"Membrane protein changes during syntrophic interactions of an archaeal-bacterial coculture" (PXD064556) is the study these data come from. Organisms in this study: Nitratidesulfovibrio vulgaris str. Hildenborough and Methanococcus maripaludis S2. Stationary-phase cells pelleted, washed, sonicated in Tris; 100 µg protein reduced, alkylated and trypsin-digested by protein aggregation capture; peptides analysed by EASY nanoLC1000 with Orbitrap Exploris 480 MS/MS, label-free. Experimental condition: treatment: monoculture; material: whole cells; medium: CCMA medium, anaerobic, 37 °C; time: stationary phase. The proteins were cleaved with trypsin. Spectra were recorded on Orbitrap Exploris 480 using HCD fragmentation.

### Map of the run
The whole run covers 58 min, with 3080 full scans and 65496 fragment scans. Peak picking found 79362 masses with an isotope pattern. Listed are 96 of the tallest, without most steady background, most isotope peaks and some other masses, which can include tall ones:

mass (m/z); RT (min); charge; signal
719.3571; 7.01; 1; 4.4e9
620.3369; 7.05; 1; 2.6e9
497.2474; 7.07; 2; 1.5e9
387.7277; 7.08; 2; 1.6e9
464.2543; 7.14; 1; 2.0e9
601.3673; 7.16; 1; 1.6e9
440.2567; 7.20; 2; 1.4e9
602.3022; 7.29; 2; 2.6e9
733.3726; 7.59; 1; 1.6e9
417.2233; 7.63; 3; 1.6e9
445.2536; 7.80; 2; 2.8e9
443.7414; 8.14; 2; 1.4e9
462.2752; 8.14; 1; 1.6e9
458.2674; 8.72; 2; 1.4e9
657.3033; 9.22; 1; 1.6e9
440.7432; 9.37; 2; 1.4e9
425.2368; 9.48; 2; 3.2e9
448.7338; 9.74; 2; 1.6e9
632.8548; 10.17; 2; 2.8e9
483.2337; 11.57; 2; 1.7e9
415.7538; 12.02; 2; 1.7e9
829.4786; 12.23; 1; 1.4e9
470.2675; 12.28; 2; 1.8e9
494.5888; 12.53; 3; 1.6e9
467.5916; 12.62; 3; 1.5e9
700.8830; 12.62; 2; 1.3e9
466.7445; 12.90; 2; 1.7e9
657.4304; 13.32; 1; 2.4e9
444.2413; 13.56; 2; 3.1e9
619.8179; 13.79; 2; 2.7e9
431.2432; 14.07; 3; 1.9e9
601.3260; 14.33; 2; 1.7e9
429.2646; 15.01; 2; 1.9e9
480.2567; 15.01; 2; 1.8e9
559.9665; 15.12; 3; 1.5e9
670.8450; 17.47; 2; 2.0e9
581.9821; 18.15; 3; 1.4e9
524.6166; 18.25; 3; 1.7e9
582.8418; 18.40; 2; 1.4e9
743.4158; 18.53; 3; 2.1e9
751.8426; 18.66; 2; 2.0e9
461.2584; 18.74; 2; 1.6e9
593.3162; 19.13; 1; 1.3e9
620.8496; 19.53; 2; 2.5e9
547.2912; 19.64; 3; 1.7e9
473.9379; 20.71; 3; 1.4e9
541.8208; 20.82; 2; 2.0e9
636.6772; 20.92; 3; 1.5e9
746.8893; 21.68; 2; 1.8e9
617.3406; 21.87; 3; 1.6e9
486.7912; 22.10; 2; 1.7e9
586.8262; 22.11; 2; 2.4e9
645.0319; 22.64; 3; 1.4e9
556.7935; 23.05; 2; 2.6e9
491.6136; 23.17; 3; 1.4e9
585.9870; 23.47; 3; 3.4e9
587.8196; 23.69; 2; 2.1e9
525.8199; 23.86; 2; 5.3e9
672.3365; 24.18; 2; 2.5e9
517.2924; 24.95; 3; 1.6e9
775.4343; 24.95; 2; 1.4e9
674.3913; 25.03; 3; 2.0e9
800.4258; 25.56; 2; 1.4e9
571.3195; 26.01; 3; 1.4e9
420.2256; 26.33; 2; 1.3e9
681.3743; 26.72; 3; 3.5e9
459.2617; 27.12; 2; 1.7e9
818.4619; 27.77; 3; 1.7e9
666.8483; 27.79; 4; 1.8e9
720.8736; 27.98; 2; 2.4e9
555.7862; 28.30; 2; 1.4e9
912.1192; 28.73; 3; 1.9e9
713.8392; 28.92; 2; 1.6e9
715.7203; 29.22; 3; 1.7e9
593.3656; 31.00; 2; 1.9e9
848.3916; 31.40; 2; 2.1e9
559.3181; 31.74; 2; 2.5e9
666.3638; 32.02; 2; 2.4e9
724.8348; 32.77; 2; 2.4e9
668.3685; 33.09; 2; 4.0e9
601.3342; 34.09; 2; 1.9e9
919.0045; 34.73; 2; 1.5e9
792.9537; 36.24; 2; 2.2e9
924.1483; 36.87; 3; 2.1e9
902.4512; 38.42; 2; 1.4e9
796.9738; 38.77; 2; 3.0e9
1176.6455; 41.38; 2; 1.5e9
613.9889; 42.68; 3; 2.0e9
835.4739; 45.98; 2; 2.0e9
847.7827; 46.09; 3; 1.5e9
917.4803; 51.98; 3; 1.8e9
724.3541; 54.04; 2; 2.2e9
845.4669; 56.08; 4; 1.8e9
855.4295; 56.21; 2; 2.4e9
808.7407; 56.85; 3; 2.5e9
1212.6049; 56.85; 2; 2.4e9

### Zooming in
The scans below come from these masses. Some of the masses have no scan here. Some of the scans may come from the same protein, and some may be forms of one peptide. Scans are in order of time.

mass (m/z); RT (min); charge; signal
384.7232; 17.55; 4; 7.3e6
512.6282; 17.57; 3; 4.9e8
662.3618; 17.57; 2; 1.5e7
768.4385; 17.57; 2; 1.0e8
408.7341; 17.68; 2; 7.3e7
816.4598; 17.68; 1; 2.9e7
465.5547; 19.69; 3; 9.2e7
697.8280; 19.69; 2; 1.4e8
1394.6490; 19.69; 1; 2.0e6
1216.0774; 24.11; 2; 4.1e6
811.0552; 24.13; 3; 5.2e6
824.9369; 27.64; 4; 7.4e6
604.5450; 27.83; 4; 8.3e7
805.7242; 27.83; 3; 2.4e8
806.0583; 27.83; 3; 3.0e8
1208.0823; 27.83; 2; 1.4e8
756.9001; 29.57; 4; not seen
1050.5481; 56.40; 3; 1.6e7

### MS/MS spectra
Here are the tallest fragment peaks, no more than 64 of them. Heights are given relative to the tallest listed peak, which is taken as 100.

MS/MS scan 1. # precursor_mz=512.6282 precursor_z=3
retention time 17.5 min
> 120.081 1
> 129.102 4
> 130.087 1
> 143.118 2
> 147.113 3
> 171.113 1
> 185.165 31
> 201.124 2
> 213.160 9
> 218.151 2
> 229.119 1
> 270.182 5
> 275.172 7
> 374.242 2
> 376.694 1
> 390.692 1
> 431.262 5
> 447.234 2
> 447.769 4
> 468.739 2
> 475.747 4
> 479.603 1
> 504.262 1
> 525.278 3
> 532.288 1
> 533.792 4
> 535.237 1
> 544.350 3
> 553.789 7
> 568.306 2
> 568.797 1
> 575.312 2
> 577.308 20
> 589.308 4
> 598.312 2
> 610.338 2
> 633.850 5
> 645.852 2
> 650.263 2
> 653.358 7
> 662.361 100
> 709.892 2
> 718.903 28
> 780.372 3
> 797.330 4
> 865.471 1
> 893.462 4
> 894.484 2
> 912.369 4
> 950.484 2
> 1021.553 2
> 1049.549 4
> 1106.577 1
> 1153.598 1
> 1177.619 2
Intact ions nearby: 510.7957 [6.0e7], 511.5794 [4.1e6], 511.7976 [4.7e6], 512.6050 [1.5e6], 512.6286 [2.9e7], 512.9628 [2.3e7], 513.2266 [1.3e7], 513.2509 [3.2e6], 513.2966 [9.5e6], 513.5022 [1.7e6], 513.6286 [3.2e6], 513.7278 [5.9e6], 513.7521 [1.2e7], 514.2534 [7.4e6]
Peak identities:
129.102	y1-H2O
130.087	y1-NH3
143.118	int. LG-CO
147.113	y1
171.113	int. LG
185.165	a2
201.124	y2-NH3
213.160	b2
218.151	y2
270.182	b3
275.172	y3
374.242	y4
431.262	y5
447.769	y9(2+)
479.603	y15(3+)
525.278	y11-NH3(2+)
533.792	y11(2+)
544.350	y6
568.306	y12-H2O(2+)
568.797	y12-NH3(2+)
577.308	y12(2+)
633.850	y13(2+)
653.358	y14-H2O(2+)
662.361	y14(2+)
709.892	y15-H2O(2+)
718.903	y15(2+)
1049.549	y11-NH3
Possible peptides:
1) VLGLSGDRGHLGVGAK | 0.99
Protein: Tungsten containing formylmethanofuran dehydrogenase, subunit A (fwdA, Q6LXU8)

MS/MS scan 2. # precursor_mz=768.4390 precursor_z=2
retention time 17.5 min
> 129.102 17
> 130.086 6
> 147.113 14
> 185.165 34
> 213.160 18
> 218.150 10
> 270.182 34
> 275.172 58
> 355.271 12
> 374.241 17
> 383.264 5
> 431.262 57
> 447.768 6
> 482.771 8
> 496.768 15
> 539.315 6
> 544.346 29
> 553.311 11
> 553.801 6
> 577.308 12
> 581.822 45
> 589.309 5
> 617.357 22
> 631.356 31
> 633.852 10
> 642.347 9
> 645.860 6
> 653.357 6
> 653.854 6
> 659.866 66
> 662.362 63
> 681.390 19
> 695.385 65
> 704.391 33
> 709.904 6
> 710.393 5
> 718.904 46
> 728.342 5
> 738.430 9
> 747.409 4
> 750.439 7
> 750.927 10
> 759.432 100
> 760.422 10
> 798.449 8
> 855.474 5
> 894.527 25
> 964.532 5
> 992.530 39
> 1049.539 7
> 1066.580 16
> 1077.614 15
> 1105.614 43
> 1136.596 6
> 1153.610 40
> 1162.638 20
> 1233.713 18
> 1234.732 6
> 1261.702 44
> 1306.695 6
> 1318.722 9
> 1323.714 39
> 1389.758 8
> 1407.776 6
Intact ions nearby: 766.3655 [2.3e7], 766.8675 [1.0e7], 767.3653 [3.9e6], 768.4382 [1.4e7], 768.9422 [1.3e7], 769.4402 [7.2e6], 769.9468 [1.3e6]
The same neutral mass as scan 1, at another charge and at about the same time. Shared peaks include scan 1's y4, y5, y6, y9(2+), y12(2+), y13(2+), y14(2+) and y15(2+).
Peak identities:
129.102	y1-H2O
130.086	y1-NH3
147.113	y1
185.165	a2
213.160	b2
218.150	y2
270.182	b3
275.172	y3
355.271	a4
374.241	y4
383.264	b4
431.262	y5
447.768	y9(2+)
496.768	b10(2+)
544.346	y6
553.311	b11(2+)
577.308	y12(2+)
581.822	b12(2+)
631.356	b13(2+)
633.852	y13(2+)
642.347	b7
653.357	y14-H2O(2+)
653.854	y14-NH3(2+)
659.866	b14(2+)
662.362	y14(2+)
695.385	b15(2+)
709.904	y15-H2O(2+)
710.393	y15-NH3(2+)
718.904	y15(2+)
738.430	y8
759.432	p-H2O(2+)
798.449	b8
855.474	b9
894.527	y9
964.532	a10
992.530	b10
1066.580	y11
1077.614	a11
1105.614	b11
1153.610	y12
1162.638	b12
1233.713	a13
1261.702	b13
1306.695	y14-NH3
1318.722	b14
1323.714	y14
1389.758	b15
Possible peptides:
1) VLGLSGDRGHLGVGAK | 0.99
Protein: Tungsten containing formylmethanofuran dehydrogenase, subunit A (fwdA, Q6LXU8)

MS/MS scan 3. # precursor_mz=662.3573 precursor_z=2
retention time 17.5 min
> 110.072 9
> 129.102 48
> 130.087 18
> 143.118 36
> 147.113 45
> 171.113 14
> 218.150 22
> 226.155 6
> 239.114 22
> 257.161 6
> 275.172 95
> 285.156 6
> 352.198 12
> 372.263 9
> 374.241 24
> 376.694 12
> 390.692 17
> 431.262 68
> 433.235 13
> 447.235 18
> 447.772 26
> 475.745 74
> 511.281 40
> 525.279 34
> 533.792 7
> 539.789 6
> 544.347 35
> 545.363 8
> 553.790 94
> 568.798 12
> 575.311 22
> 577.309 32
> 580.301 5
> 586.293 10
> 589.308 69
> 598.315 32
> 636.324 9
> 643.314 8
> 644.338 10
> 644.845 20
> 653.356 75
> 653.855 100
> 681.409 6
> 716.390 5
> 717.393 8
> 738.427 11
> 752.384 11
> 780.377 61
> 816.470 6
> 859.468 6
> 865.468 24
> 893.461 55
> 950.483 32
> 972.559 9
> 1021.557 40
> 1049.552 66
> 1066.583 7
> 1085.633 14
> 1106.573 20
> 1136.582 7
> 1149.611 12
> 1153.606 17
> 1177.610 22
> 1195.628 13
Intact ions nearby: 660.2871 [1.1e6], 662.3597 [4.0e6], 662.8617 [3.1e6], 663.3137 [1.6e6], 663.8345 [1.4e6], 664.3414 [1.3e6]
Compared with scan 1, the neutral mass is about 212.16 Da lighter. The two peak together, so the shorter may have broken off the longer in the ion source. Recurring here: scan 1's y2, y3, y4, y5, y6, y9(2+), y11(2+) and y12(2+).
Peak identities:
110.072	imm(H)
129.102	y1-H2O
130.087	y1-NH3
143.118	a2
147.113	y1
171.113	b2
218.150	y2
257.161	y3-H2O
275.172	y3
285.156	int. GVGA
374.241	y4
390.692	b8(2+)
431.262	y5
447.235	b9(2+)
447.772	y9(2+)
475.745	b10(2+)
525.279	b11(2+)
533.792	y11(2+)
544.347	y6
553.790	b12(2+)
568.798	y12-NH3(2+)
577.309	y12(2+)
580.301	b13-H2O(2+)
586.293	b6
589.308	b13(2+)
643.314	b7
653.356	p-H2O(2+)
653.855	p-NH3(2+)
681.409	y7
738.427	y8
752.384	a8
780.377	b8
865.468	a9
893.461	b9
950.483	b10
1021.557	a11
1049.552	b11
1066.583	y11
1106.573	b12
1136.582	y12-NH3
1149.611	a13
1153.606	y12
1177.610	b13
Possible peptides:
1) GLSGDRGHLGVGAK | 0.90
Protein: Tungsten containing formylmethanofuran dehydrogenase, subunit A (fwdA, Q6LXU8)

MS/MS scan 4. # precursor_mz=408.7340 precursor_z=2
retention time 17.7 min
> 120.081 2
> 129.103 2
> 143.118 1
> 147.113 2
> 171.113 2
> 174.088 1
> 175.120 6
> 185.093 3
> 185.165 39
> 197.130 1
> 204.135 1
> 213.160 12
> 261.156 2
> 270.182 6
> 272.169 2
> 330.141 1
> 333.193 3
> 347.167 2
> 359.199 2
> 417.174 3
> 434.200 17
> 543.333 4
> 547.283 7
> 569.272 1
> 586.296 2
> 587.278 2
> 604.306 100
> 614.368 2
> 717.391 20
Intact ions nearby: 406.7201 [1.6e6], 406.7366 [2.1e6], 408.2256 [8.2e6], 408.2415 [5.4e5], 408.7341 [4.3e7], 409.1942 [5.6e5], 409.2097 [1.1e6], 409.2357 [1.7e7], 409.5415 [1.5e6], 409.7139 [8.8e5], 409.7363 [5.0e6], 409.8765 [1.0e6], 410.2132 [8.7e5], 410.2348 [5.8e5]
Against scan 1, the neutral mass is about 719.41 Da lighter. The peaks in common include scan 1's b2 and b3. Moved by the same mass, divided by the ion's charge: scan 1's y15(2+) to 359.199 (y7(2+) here).
Peak identities:
143.118	int. LG-CO
171.113	int. LG
175.120	y1
185.165	a2
213.160	b2
270.182	b3
330.141	y3-NH3
347.167	y3
359.199	y7(2+)
417.174	y4-NH3
434.200	y4
547.283	y5
586.296	y6-H2O
587.278	y6-NH3
604.306	y6
717.391	y7
Possible peptides:
1) VLGLSGDR | 0.99
Protein: Tungsten containing formylmethanofuran dehydrogenase, subunit A (fwdA, Q6LXU8)

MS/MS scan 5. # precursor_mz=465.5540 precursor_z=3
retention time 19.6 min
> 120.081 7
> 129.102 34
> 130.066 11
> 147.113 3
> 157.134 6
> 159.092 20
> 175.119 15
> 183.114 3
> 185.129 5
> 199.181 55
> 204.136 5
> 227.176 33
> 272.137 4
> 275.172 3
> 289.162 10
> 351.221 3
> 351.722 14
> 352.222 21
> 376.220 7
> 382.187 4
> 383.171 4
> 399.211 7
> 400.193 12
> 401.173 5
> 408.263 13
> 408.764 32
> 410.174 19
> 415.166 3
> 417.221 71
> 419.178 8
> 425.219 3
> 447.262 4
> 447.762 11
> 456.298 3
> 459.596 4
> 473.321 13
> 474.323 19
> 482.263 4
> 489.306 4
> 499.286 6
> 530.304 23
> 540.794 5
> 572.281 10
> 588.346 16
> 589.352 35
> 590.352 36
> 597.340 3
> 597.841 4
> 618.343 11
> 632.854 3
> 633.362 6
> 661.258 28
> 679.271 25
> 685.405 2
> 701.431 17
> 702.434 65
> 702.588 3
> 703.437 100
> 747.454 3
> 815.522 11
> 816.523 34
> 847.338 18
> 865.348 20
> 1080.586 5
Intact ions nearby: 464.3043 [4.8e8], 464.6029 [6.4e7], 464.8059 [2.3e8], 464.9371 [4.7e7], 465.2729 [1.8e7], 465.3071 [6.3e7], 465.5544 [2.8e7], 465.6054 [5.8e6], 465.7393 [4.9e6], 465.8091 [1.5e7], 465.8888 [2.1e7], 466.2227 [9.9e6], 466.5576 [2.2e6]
Peak identities:
159.092	imm(W)
175.119	y1
272.137	y2-NH3
289.162	y2
399.211	y3-H2O
400.193	y3-NH3
417.221	y3
530.304	y4
661.258	b5-H2O
679.271	b5
847.338	b6-H2O
865.348	b6
Possible peptides:
1) EYRDDWIQNR | 0.99
Protein: Tungsten containing formylmethanofuran dehydrogenase, subunit A (fwdA, Q6LXU8)

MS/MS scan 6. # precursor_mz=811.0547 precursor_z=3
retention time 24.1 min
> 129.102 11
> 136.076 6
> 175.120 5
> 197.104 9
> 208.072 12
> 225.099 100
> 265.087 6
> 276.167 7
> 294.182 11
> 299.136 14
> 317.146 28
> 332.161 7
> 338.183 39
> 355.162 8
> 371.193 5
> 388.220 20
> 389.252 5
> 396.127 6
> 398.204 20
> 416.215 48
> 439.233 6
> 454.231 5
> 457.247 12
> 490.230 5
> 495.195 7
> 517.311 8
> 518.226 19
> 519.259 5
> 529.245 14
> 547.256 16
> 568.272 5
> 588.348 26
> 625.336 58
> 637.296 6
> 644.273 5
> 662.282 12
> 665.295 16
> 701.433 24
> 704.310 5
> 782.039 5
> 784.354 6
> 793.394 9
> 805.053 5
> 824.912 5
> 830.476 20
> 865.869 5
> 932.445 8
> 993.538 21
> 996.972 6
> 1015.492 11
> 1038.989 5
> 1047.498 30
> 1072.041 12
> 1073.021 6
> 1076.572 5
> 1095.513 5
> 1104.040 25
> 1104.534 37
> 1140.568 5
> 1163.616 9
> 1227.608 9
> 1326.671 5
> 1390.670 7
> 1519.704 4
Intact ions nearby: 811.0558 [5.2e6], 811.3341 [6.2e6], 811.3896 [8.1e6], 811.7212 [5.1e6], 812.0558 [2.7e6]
Peak identities:
136.076	imm(Y)
175.120	y1
197.104	a2
225.099	b2
276.167	y2
338.183	b3
389.252	y3
439.233	b4
517.311	y4
568.272	b5
588.348	y5
637.296	b11-H2O(2+)
701.433	y6
784.354	b7
805.053	p-H2O(3+)
830.476	y7
865.869	b14(2+)
932.445	y15(2+)
993.538	y8
996.972	y16(2+)
1015.492	y17-CH4SO(2+)
1047.498	y17(2+)
1072.041	y18-CH4SO(2+)
1076.572	y9-CH4SO
1095.513	y18-NH3(2+)
1104.040	y18(2+)
1104.534	y18(2+) iso1
1140.568	y9
1163.616	y10-CH4SO
1227.608	y10
1326.671	y11-CH4SO
1390.670	y11
1519.704	y12
Possible peptides:
1) SHITETDKEYSM[Oxidation]YEIAQITR | 0.99
Protein: Tungsten containing formylmethanofuran dehydrogenase, subunit A (fwdA, Q6LXU8)

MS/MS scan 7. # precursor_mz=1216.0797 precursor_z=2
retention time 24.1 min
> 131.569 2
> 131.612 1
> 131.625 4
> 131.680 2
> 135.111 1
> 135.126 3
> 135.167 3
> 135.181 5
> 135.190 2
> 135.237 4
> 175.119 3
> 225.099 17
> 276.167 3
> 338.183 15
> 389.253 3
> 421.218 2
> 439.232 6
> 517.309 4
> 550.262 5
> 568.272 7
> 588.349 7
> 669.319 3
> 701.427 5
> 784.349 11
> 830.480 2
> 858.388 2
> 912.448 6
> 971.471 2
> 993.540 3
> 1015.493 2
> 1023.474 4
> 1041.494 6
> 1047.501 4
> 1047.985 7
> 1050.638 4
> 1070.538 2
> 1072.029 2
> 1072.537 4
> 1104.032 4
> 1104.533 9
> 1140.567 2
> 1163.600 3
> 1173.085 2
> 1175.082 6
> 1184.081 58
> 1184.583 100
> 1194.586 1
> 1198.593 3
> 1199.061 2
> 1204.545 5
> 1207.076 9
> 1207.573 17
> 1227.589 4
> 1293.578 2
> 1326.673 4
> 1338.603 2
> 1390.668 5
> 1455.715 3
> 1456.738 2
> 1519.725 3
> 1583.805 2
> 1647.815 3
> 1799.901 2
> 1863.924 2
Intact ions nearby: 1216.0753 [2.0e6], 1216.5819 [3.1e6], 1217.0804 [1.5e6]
Same neutral mass as scan 6, in a different charge state and at about the same time. The peaks in common include that scan's y7, y8, y9, y10, y11, y12, y17(2+) and y18(2+).
Peak identities:
175.119	y1
225.099	b2
276.167	y2
338.183	b3
389.253	y3
421.218	b4-H2O
439.232	b4
517.309	y4
550.262	b5-H2O
568.272	b5
588.349	y5
669.319	b6
701.427	y6
784.349	b7
830.480	y7
912.448	b8
993.540	y8
1015.493	y17-CH4SO(2+)
1023.474	b9-H2O
1041.494	b9
1047.501	y17(2+)
1072.029	y18-CH4SO(2+)
1072.537	y18-CH4SO(2+) iso1
1104.032	y18(2+)
1104.533	y18(2+) iso1
1140.567	y9
1163.600	y10-CH4SO
1184.081	p-CH4SO(2+)
1184.583	p-CH4SO(2+) iso1
1204.545	b10
1207.076	p-H2O(2+)
1207.573	p-NH3(2+)
1227.589	y10
1326.673	y11-CH4SO
1390.668	y11
1455.715	y12-CH4SO
1519.725	y12
1583.805	y13-CH4SO
1647.815	y13
Possible peptides:
1) SHITETDKEYSM[Oxidation]YEIAQITR | 0.99
Protein: Tungsten containing formylmethanofuran dehydrogenase, subunit A (fwdA, Q6LXU8)

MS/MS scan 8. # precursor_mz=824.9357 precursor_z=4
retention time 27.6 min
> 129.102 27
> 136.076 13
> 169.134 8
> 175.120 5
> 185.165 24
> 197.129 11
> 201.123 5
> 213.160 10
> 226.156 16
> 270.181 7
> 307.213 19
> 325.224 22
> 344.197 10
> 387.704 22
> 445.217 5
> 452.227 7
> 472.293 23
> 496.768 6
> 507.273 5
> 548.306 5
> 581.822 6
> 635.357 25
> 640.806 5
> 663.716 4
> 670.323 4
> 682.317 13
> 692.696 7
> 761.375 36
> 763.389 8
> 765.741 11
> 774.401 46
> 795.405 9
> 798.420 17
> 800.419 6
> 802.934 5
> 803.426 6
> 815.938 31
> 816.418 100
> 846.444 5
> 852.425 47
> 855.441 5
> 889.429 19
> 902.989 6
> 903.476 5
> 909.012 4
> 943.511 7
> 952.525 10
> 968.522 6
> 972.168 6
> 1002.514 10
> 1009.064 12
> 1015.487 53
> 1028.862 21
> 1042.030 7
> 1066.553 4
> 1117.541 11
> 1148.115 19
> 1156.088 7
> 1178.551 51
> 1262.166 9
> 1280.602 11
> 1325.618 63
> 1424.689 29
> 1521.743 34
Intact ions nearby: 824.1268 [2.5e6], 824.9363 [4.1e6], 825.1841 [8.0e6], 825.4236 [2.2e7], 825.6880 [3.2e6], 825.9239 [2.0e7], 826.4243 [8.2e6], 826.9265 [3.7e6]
Relative to scan 2, this peptide measures about 1760.85 Da heavier. Shared peaks include scan 2's b2, b3, b10(2+) and b12(2+).
Peak identities:
129.102	y1-H2O
136.076	imm(Y)
185.165	a2
213.160	b2
270.181	b3
387.704	y7(2+)
445.217	y8(2+)
496.768	b10(2+)
548.306	y5
581.822	b12(2+)
635.357	b20(3+)
640.806	y11(2+)
765.741	b23(3+)
774.401	y7
889.429	y8
909.012	b19(2+)
943.511	b20-H2O(2+)
952.525	b20(2+)
972.168	y28(3+)
1002.514	y9
1009.064	b21(2+)
1028.862	y30(3+)
1066.553	y31(3+)
1117.541	y10
1148.115	b23(2+)
1262.166	b25(2+)
1280.602	y11
Possible peptides:
1) VLGLSGDRGHLGVGAKADISIYDIDPEEKSGK | 0.90
Protein: Tungsten containing formylmethanofuran dehydrogenase, subunit A (fwdA, Q6LXU8)
Probably mixed in: KPVFYYGLTENYR [z=2] - y1 175.120, b2 226.156, b3 325.224, y3 452.227, b4 472.293, y5 682.317, y6 795.405, b6 798.420, y7 852.425, b7 855.441, b8 968.522, y8 1015.487, y9 1178.551, y10 1325.618, y11 1424.689, y12 1521.743

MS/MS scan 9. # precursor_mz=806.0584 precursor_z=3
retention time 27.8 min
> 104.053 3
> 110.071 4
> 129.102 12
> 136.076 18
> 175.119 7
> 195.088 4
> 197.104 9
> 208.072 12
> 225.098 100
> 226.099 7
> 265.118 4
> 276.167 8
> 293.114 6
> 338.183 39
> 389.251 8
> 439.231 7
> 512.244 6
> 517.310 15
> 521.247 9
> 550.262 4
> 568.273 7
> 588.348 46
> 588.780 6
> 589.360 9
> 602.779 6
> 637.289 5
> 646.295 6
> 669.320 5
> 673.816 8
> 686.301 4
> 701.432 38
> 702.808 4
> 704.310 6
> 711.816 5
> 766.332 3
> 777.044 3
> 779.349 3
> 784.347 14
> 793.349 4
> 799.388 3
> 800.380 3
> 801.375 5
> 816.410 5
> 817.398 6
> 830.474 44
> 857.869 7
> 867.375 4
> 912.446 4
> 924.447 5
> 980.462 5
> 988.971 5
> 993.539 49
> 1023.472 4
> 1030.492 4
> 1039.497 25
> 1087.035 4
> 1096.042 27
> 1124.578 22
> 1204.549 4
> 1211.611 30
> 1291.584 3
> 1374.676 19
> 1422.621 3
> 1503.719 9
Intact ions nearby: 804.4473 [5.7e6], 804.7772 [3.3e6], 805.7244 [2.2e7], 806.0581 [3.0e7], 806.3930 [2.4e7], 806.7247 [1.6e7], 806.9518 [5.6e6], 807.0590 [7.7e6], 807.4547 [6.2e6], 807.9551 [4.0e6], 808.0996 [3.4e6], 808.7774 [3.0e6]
Peak identities:
104.053	imm(M)
110.071	imm(H)
136.076	imm(Y)
175.119	y1
197.104	a2
225.098	b2
265.118	int. EY-CO
276.167	y2
293.114	int. EY
338.183	b3
389.251	y3
439.231	b4
512.244	b9-H2O(2+)
517.310	y4
521.247	b9(2+)
550.262	b5-H2O
568.273	b5
588.348	y5
602.779	b10(2+)
637.289	b11-H2O(2+)
646.295	b11(2+)
669.320	b6
701.432	y6
702.808	b12-H2O(2+)
711.816	b12(2+)
766.332	b7-H2O
784.347	b7
793.349	b13(2+)
816.410	y13(2+)
830.474	y7
857.869	b14(2+)
912.446	b8
924.447	y15(2+)
980.462	y16-NH3(2+)
988.971	y16(2+)
993.539	y8
1023.472	b9-H2O
1030.492	y17-H2O(2+)
1039.497	y17(2+)
1087.035	y18-H2O(2+)
1096.042	y18(2+)
1124.578	y9
1204.549	b10
1211.611	y10
1291.584	b11
1374.676	y11
1422.621	b12
1503.719	y12
Possible peptides:
1) SHITETDKEYSMYEIAQITR picked at isotope +1 | 0.99
Protein: Tungsten containing formylmethanofuran dehydrogenase, subunit A (fwdA, Q6LXU8)

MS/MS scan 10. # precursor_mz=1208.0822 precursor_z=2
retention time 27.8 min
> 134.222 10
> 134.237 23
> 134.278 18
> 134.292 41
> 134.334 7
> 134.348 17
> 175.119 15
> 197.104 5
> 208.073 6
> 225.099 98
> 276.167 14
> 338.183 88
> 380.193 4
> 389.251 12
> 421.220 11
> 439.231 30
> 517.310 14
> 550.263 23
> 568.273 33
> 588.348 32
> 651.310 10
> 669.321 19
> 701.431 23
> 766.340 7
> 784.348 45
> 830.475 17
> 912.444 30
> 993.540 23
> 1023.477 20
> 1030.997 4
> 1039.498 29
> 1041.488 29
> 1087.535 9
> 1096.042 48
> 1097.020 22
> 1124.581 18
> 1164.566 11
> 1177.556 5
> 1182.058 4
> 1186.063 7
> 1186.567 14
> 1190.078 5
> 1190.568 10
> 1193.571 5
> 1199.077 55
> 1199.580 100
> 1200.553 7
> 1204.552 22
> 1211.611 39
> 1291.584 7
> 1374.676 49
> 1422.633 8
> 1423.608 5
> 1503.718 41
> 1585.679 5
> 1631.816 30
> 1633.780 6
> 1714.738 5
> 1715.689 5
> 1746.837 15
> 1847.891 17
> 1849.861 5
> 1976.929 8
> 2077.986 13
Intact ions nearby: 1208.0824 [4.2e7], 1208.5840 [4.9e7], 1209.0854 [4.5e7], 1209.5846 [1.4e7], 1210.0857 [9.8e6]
Relative to scan 6, this peptide measures about 15.99 Da lighter. Shared peaks include that scan's y1, y2, y3, y4, y5, y6, y7 and y8. Shifted by that mass, divided by the ion's charge: that scan's y9 to 1124.581, y10 to 1211.611, y11 to 1374.676, y12 to 1503.718, y17(2+) to 1039.498.
Peak identities:
175.119	y1
197.104	a2
225.099	b2
276.167	y2
338.183	b3
389.251	y3
421.220	b4-H2O
439.231	b4
517.310	y4
550.263	b5-H2O
568.273	b5
588.348	y5
651.310	b6-H2O
669.321	b6
701.431	y6
766.340	b7-H2O
784.348	b7
830.475	y7
912.444	b8
993.540	y8
1023.477	b9-H2O
1039.498	y17(2+)
1041.488	b9
1096.042	y18(2+)
1124.581	y9
1164.566	y19(2+)
1199.077	p-H2O(2+)
1199.580	p-H2O(2+) iso1
1204.552	b10
1211.611	y10
1291.584	b11
1374.676	y11
1422.633	b12
1503.718	y12
1585.679	b13
1631.816	y13
1714.738	b14
1746.837	y14
1847.891	y15
1976.929	y16
2077.986	y17
Possible peptides:
1) SHITETDKEYSMYEIAQITR | 0.99
Protein: Tungsten containing formylmethanofuran dehydrogenase, subunit A (fwdA, Q6LXU8)

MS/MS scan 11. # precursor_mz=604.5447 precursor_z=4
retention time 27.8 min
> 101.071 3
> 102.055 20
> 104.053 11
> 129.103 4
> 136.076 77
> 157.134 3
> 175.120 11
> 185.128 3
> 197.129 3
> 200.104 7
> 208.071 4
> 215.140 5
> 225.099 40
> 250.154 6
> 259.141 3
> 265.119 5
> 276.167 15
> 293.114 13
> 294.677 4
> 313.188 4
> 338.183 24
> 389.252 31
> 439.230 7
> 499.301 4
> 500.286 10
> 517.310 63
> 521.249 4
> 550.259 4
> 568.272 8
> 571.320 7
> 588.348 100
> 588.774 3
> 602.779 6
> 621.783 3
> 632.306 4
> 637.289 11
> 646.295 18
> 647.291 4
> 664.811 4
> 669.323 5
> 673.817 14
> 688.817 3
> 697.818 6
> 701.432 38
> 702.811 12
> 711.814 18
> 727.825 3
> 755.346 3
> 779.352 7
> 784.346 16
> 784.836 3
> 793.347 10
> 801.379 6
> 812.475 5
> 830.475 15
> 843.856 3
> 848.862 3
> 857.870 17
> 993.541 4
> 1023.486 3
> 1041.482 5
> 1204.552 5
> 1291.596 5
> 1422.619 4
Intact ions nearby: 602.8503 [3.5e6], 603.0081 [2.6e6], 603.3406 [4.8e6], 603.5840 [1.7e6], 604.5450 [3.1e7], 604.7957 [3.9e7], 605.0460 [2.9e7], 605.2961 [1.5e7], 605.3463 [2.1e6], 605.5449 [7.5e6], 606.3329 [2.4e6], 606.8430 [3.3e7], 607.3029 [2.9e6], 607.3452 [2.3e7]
The same neutral mass as scan 10, in a different charge state and at about the same time. Shared peaks include that scan's y1, y2, y3, y4, y5, y6, y7 and y8.
Peak identities:
101.071	imm(Q)
102.055	imm(E)
104.053	imm(M)
136.076	imm(Y)
157.134	int. IA-CO
175.120	y1
185.128	int. IA
197.129	int. IT-H2O
200.104	int. AQ
215.140	int. IT
225.099	b2
250.154	y4-H2O(2+)
259.141	y2-NH3
265.119	int. EY-CO
276.167	y2
293.114	int. EY
294.677	y5(2+)
313.188	int. IAQ
338.183	b3
389.252	y3
439.230	b4
499.301	y4-H2O
500.286	y4-NH3
517.310	y4
521.249	b9(2+)
550.259	b5-H2O
568.272	b5
571.320	y5-NH3
588.348	y5
602.779	b10(2+)
637.289	b11-H2O(2+)
646.295	b11(2+)
669.323	b6
701.432	y6
702.811	b12-H2O(2+)
711.814	b12(2+)
784.346	b7
784.836	b13-NH3(2+)
793.347	b13(2+)
830.475	y7
848.862	b14-H2O(2+)
857.870	b14(2+)
993.541	y8
1041.482	b9
1204.552	b10
1422.619	b12
Possible peptides:
1) SHITETDKEYSMYEIAQITR | 0.99
Protein: Tungsten containing formylmethanofuran dehydrogenase, subunit A (fwdA, Q6LXU8)

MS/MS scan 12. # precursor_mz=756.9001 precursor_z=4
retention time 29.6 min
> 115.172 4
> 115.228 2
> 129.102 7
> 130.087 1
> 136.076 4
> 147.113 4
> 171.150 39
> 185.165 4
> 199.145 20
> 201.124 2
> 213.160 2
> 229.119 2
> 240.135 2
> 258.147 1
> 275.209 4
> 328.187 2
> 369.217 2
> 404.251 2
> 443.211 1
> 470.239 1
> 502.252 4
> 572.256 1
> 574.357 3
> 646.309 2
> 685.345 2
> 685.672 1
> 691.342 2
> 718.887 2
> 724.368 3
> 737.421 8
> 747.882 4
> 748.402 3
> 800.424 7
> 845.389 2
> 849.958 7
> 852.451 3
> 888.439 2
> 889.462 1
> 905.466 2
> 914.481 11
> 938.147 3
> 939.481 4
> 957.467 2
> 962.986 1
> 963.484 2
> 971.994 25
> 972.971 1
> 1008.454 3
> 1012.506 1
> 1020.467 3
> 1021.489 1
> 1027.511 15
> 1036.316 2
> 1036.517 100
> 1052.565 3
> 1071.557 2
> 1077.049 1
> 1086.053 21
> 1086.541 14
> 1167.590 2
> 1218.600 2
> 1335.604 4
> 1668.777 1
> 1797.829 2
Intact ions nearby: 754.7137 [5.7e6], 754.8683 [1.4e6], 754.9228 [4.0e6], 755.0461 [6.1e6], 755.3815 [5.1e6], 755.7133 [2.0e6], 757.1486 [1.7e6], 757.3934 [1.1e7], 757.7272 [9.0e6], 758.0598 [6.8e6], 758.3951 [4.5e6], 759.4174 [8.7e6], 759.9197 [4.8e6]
Against scan 8, the neutral mass is about 272.14 Da lighter. Shared peaks include scan 8's b2. Moved by the same mass, divided by the ion's charge: that scan's y7 to 502.252 (y4 here), y10 to 845.389 (y7 here), y11 to 1008.454 (y8 here), y30(3+) to 938.147 (y27(3+) here).
Peak identities:
129.102	y1-H2O
130.087	y1-NH3
136.076	imm(Y)
147.113	y1
185.165	a2
213.160	b2
258.147	y2-H2O
502.252	y4
845.389	y7
938.147	y27(3+)
1008.454	y8
1077.049	y20-NH3(2+)
Possible peptides:
1) VLGLSGDRGHLGVGAKADISIYDIDPEEK | 0.60
2) other | 0.40
Protein: Tungsten containing formylmethanofuran dehydrogenase, subunit A (fwdA, Q6LXU8), if the peptide is right
Probably mixed in: VVEDEVYRLDLSDYGIEKK [z=3] - b2 199.145, y2 275.209, b3 328.187, y3 404.251, b4 443.211, b5 572.256, y5 574.357, y6 737.421, y7 852.451, y8 939.481, y9 1052.565, y10 1167.590, b10 1218.600

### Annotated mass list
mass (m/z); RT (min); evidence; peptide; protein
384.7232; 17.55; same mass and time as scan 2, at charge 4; VLGLSGDRGHLGVGAK; fwdA
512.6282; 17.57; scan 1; VLGLSGDRGHLGVGAK; fwdA
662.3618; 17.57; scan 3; GLSGDRGHLGVGAK; fwdA
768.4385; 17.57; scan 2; VLGLSGDRGHLGVGAK; fwdA
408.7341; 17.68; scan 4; VLGLSGDR; fwdA
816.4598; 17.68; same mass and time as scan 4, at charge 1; VLGLSGDR; fwdA
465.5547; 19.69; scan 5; EYRDDWIQNR; fwdA
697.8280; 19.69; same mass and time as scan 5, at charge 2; EYRDDWIQNR; fwdA
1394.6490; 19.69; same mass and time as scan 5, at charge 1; EYRDDWIQNR; fwdA
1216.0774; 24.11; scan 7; SHITETDKEYSM[Oxidation]YEIAQITR; fwdA
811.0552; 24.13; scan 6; SHITETDKEYSM[Oxidation]YEIAQITR; fwdA
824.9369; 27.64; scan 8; VLGLSGDRGHLGVGAKADISIYDIDPEEKSGK; fwdA
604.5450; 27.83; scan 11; SHITETDKEYSMYEIAQITR; fwdA
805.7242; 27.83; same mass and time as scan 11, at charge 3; SHITETDKEYSMYEIAQITR; fwdA
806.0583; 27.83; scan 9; SHITETDKEYSMYEIAQITR picked at isotope +1; fwdA
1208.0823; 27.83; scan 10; SHITETDKEYSMYEIAQITR; fwdA
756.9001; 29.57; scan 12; VLGLSGDRGHLGVGAKADISIYDIDPEEK (uncertain); fwdA, if the peptide is right
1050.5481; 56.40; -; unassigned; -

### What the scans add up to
- Scans 1, 2, 3, 4, 5, 6, 7, 8, 9, 10 and 11: 6 peptides of Tungsten containing formylmethanofuran dehydrogenase, subunit A (fwdA, Q6LXU8). These scans cover residues 405-414, 423-442 and 448-479 of its 567 residues. Scan 12 may belong here too.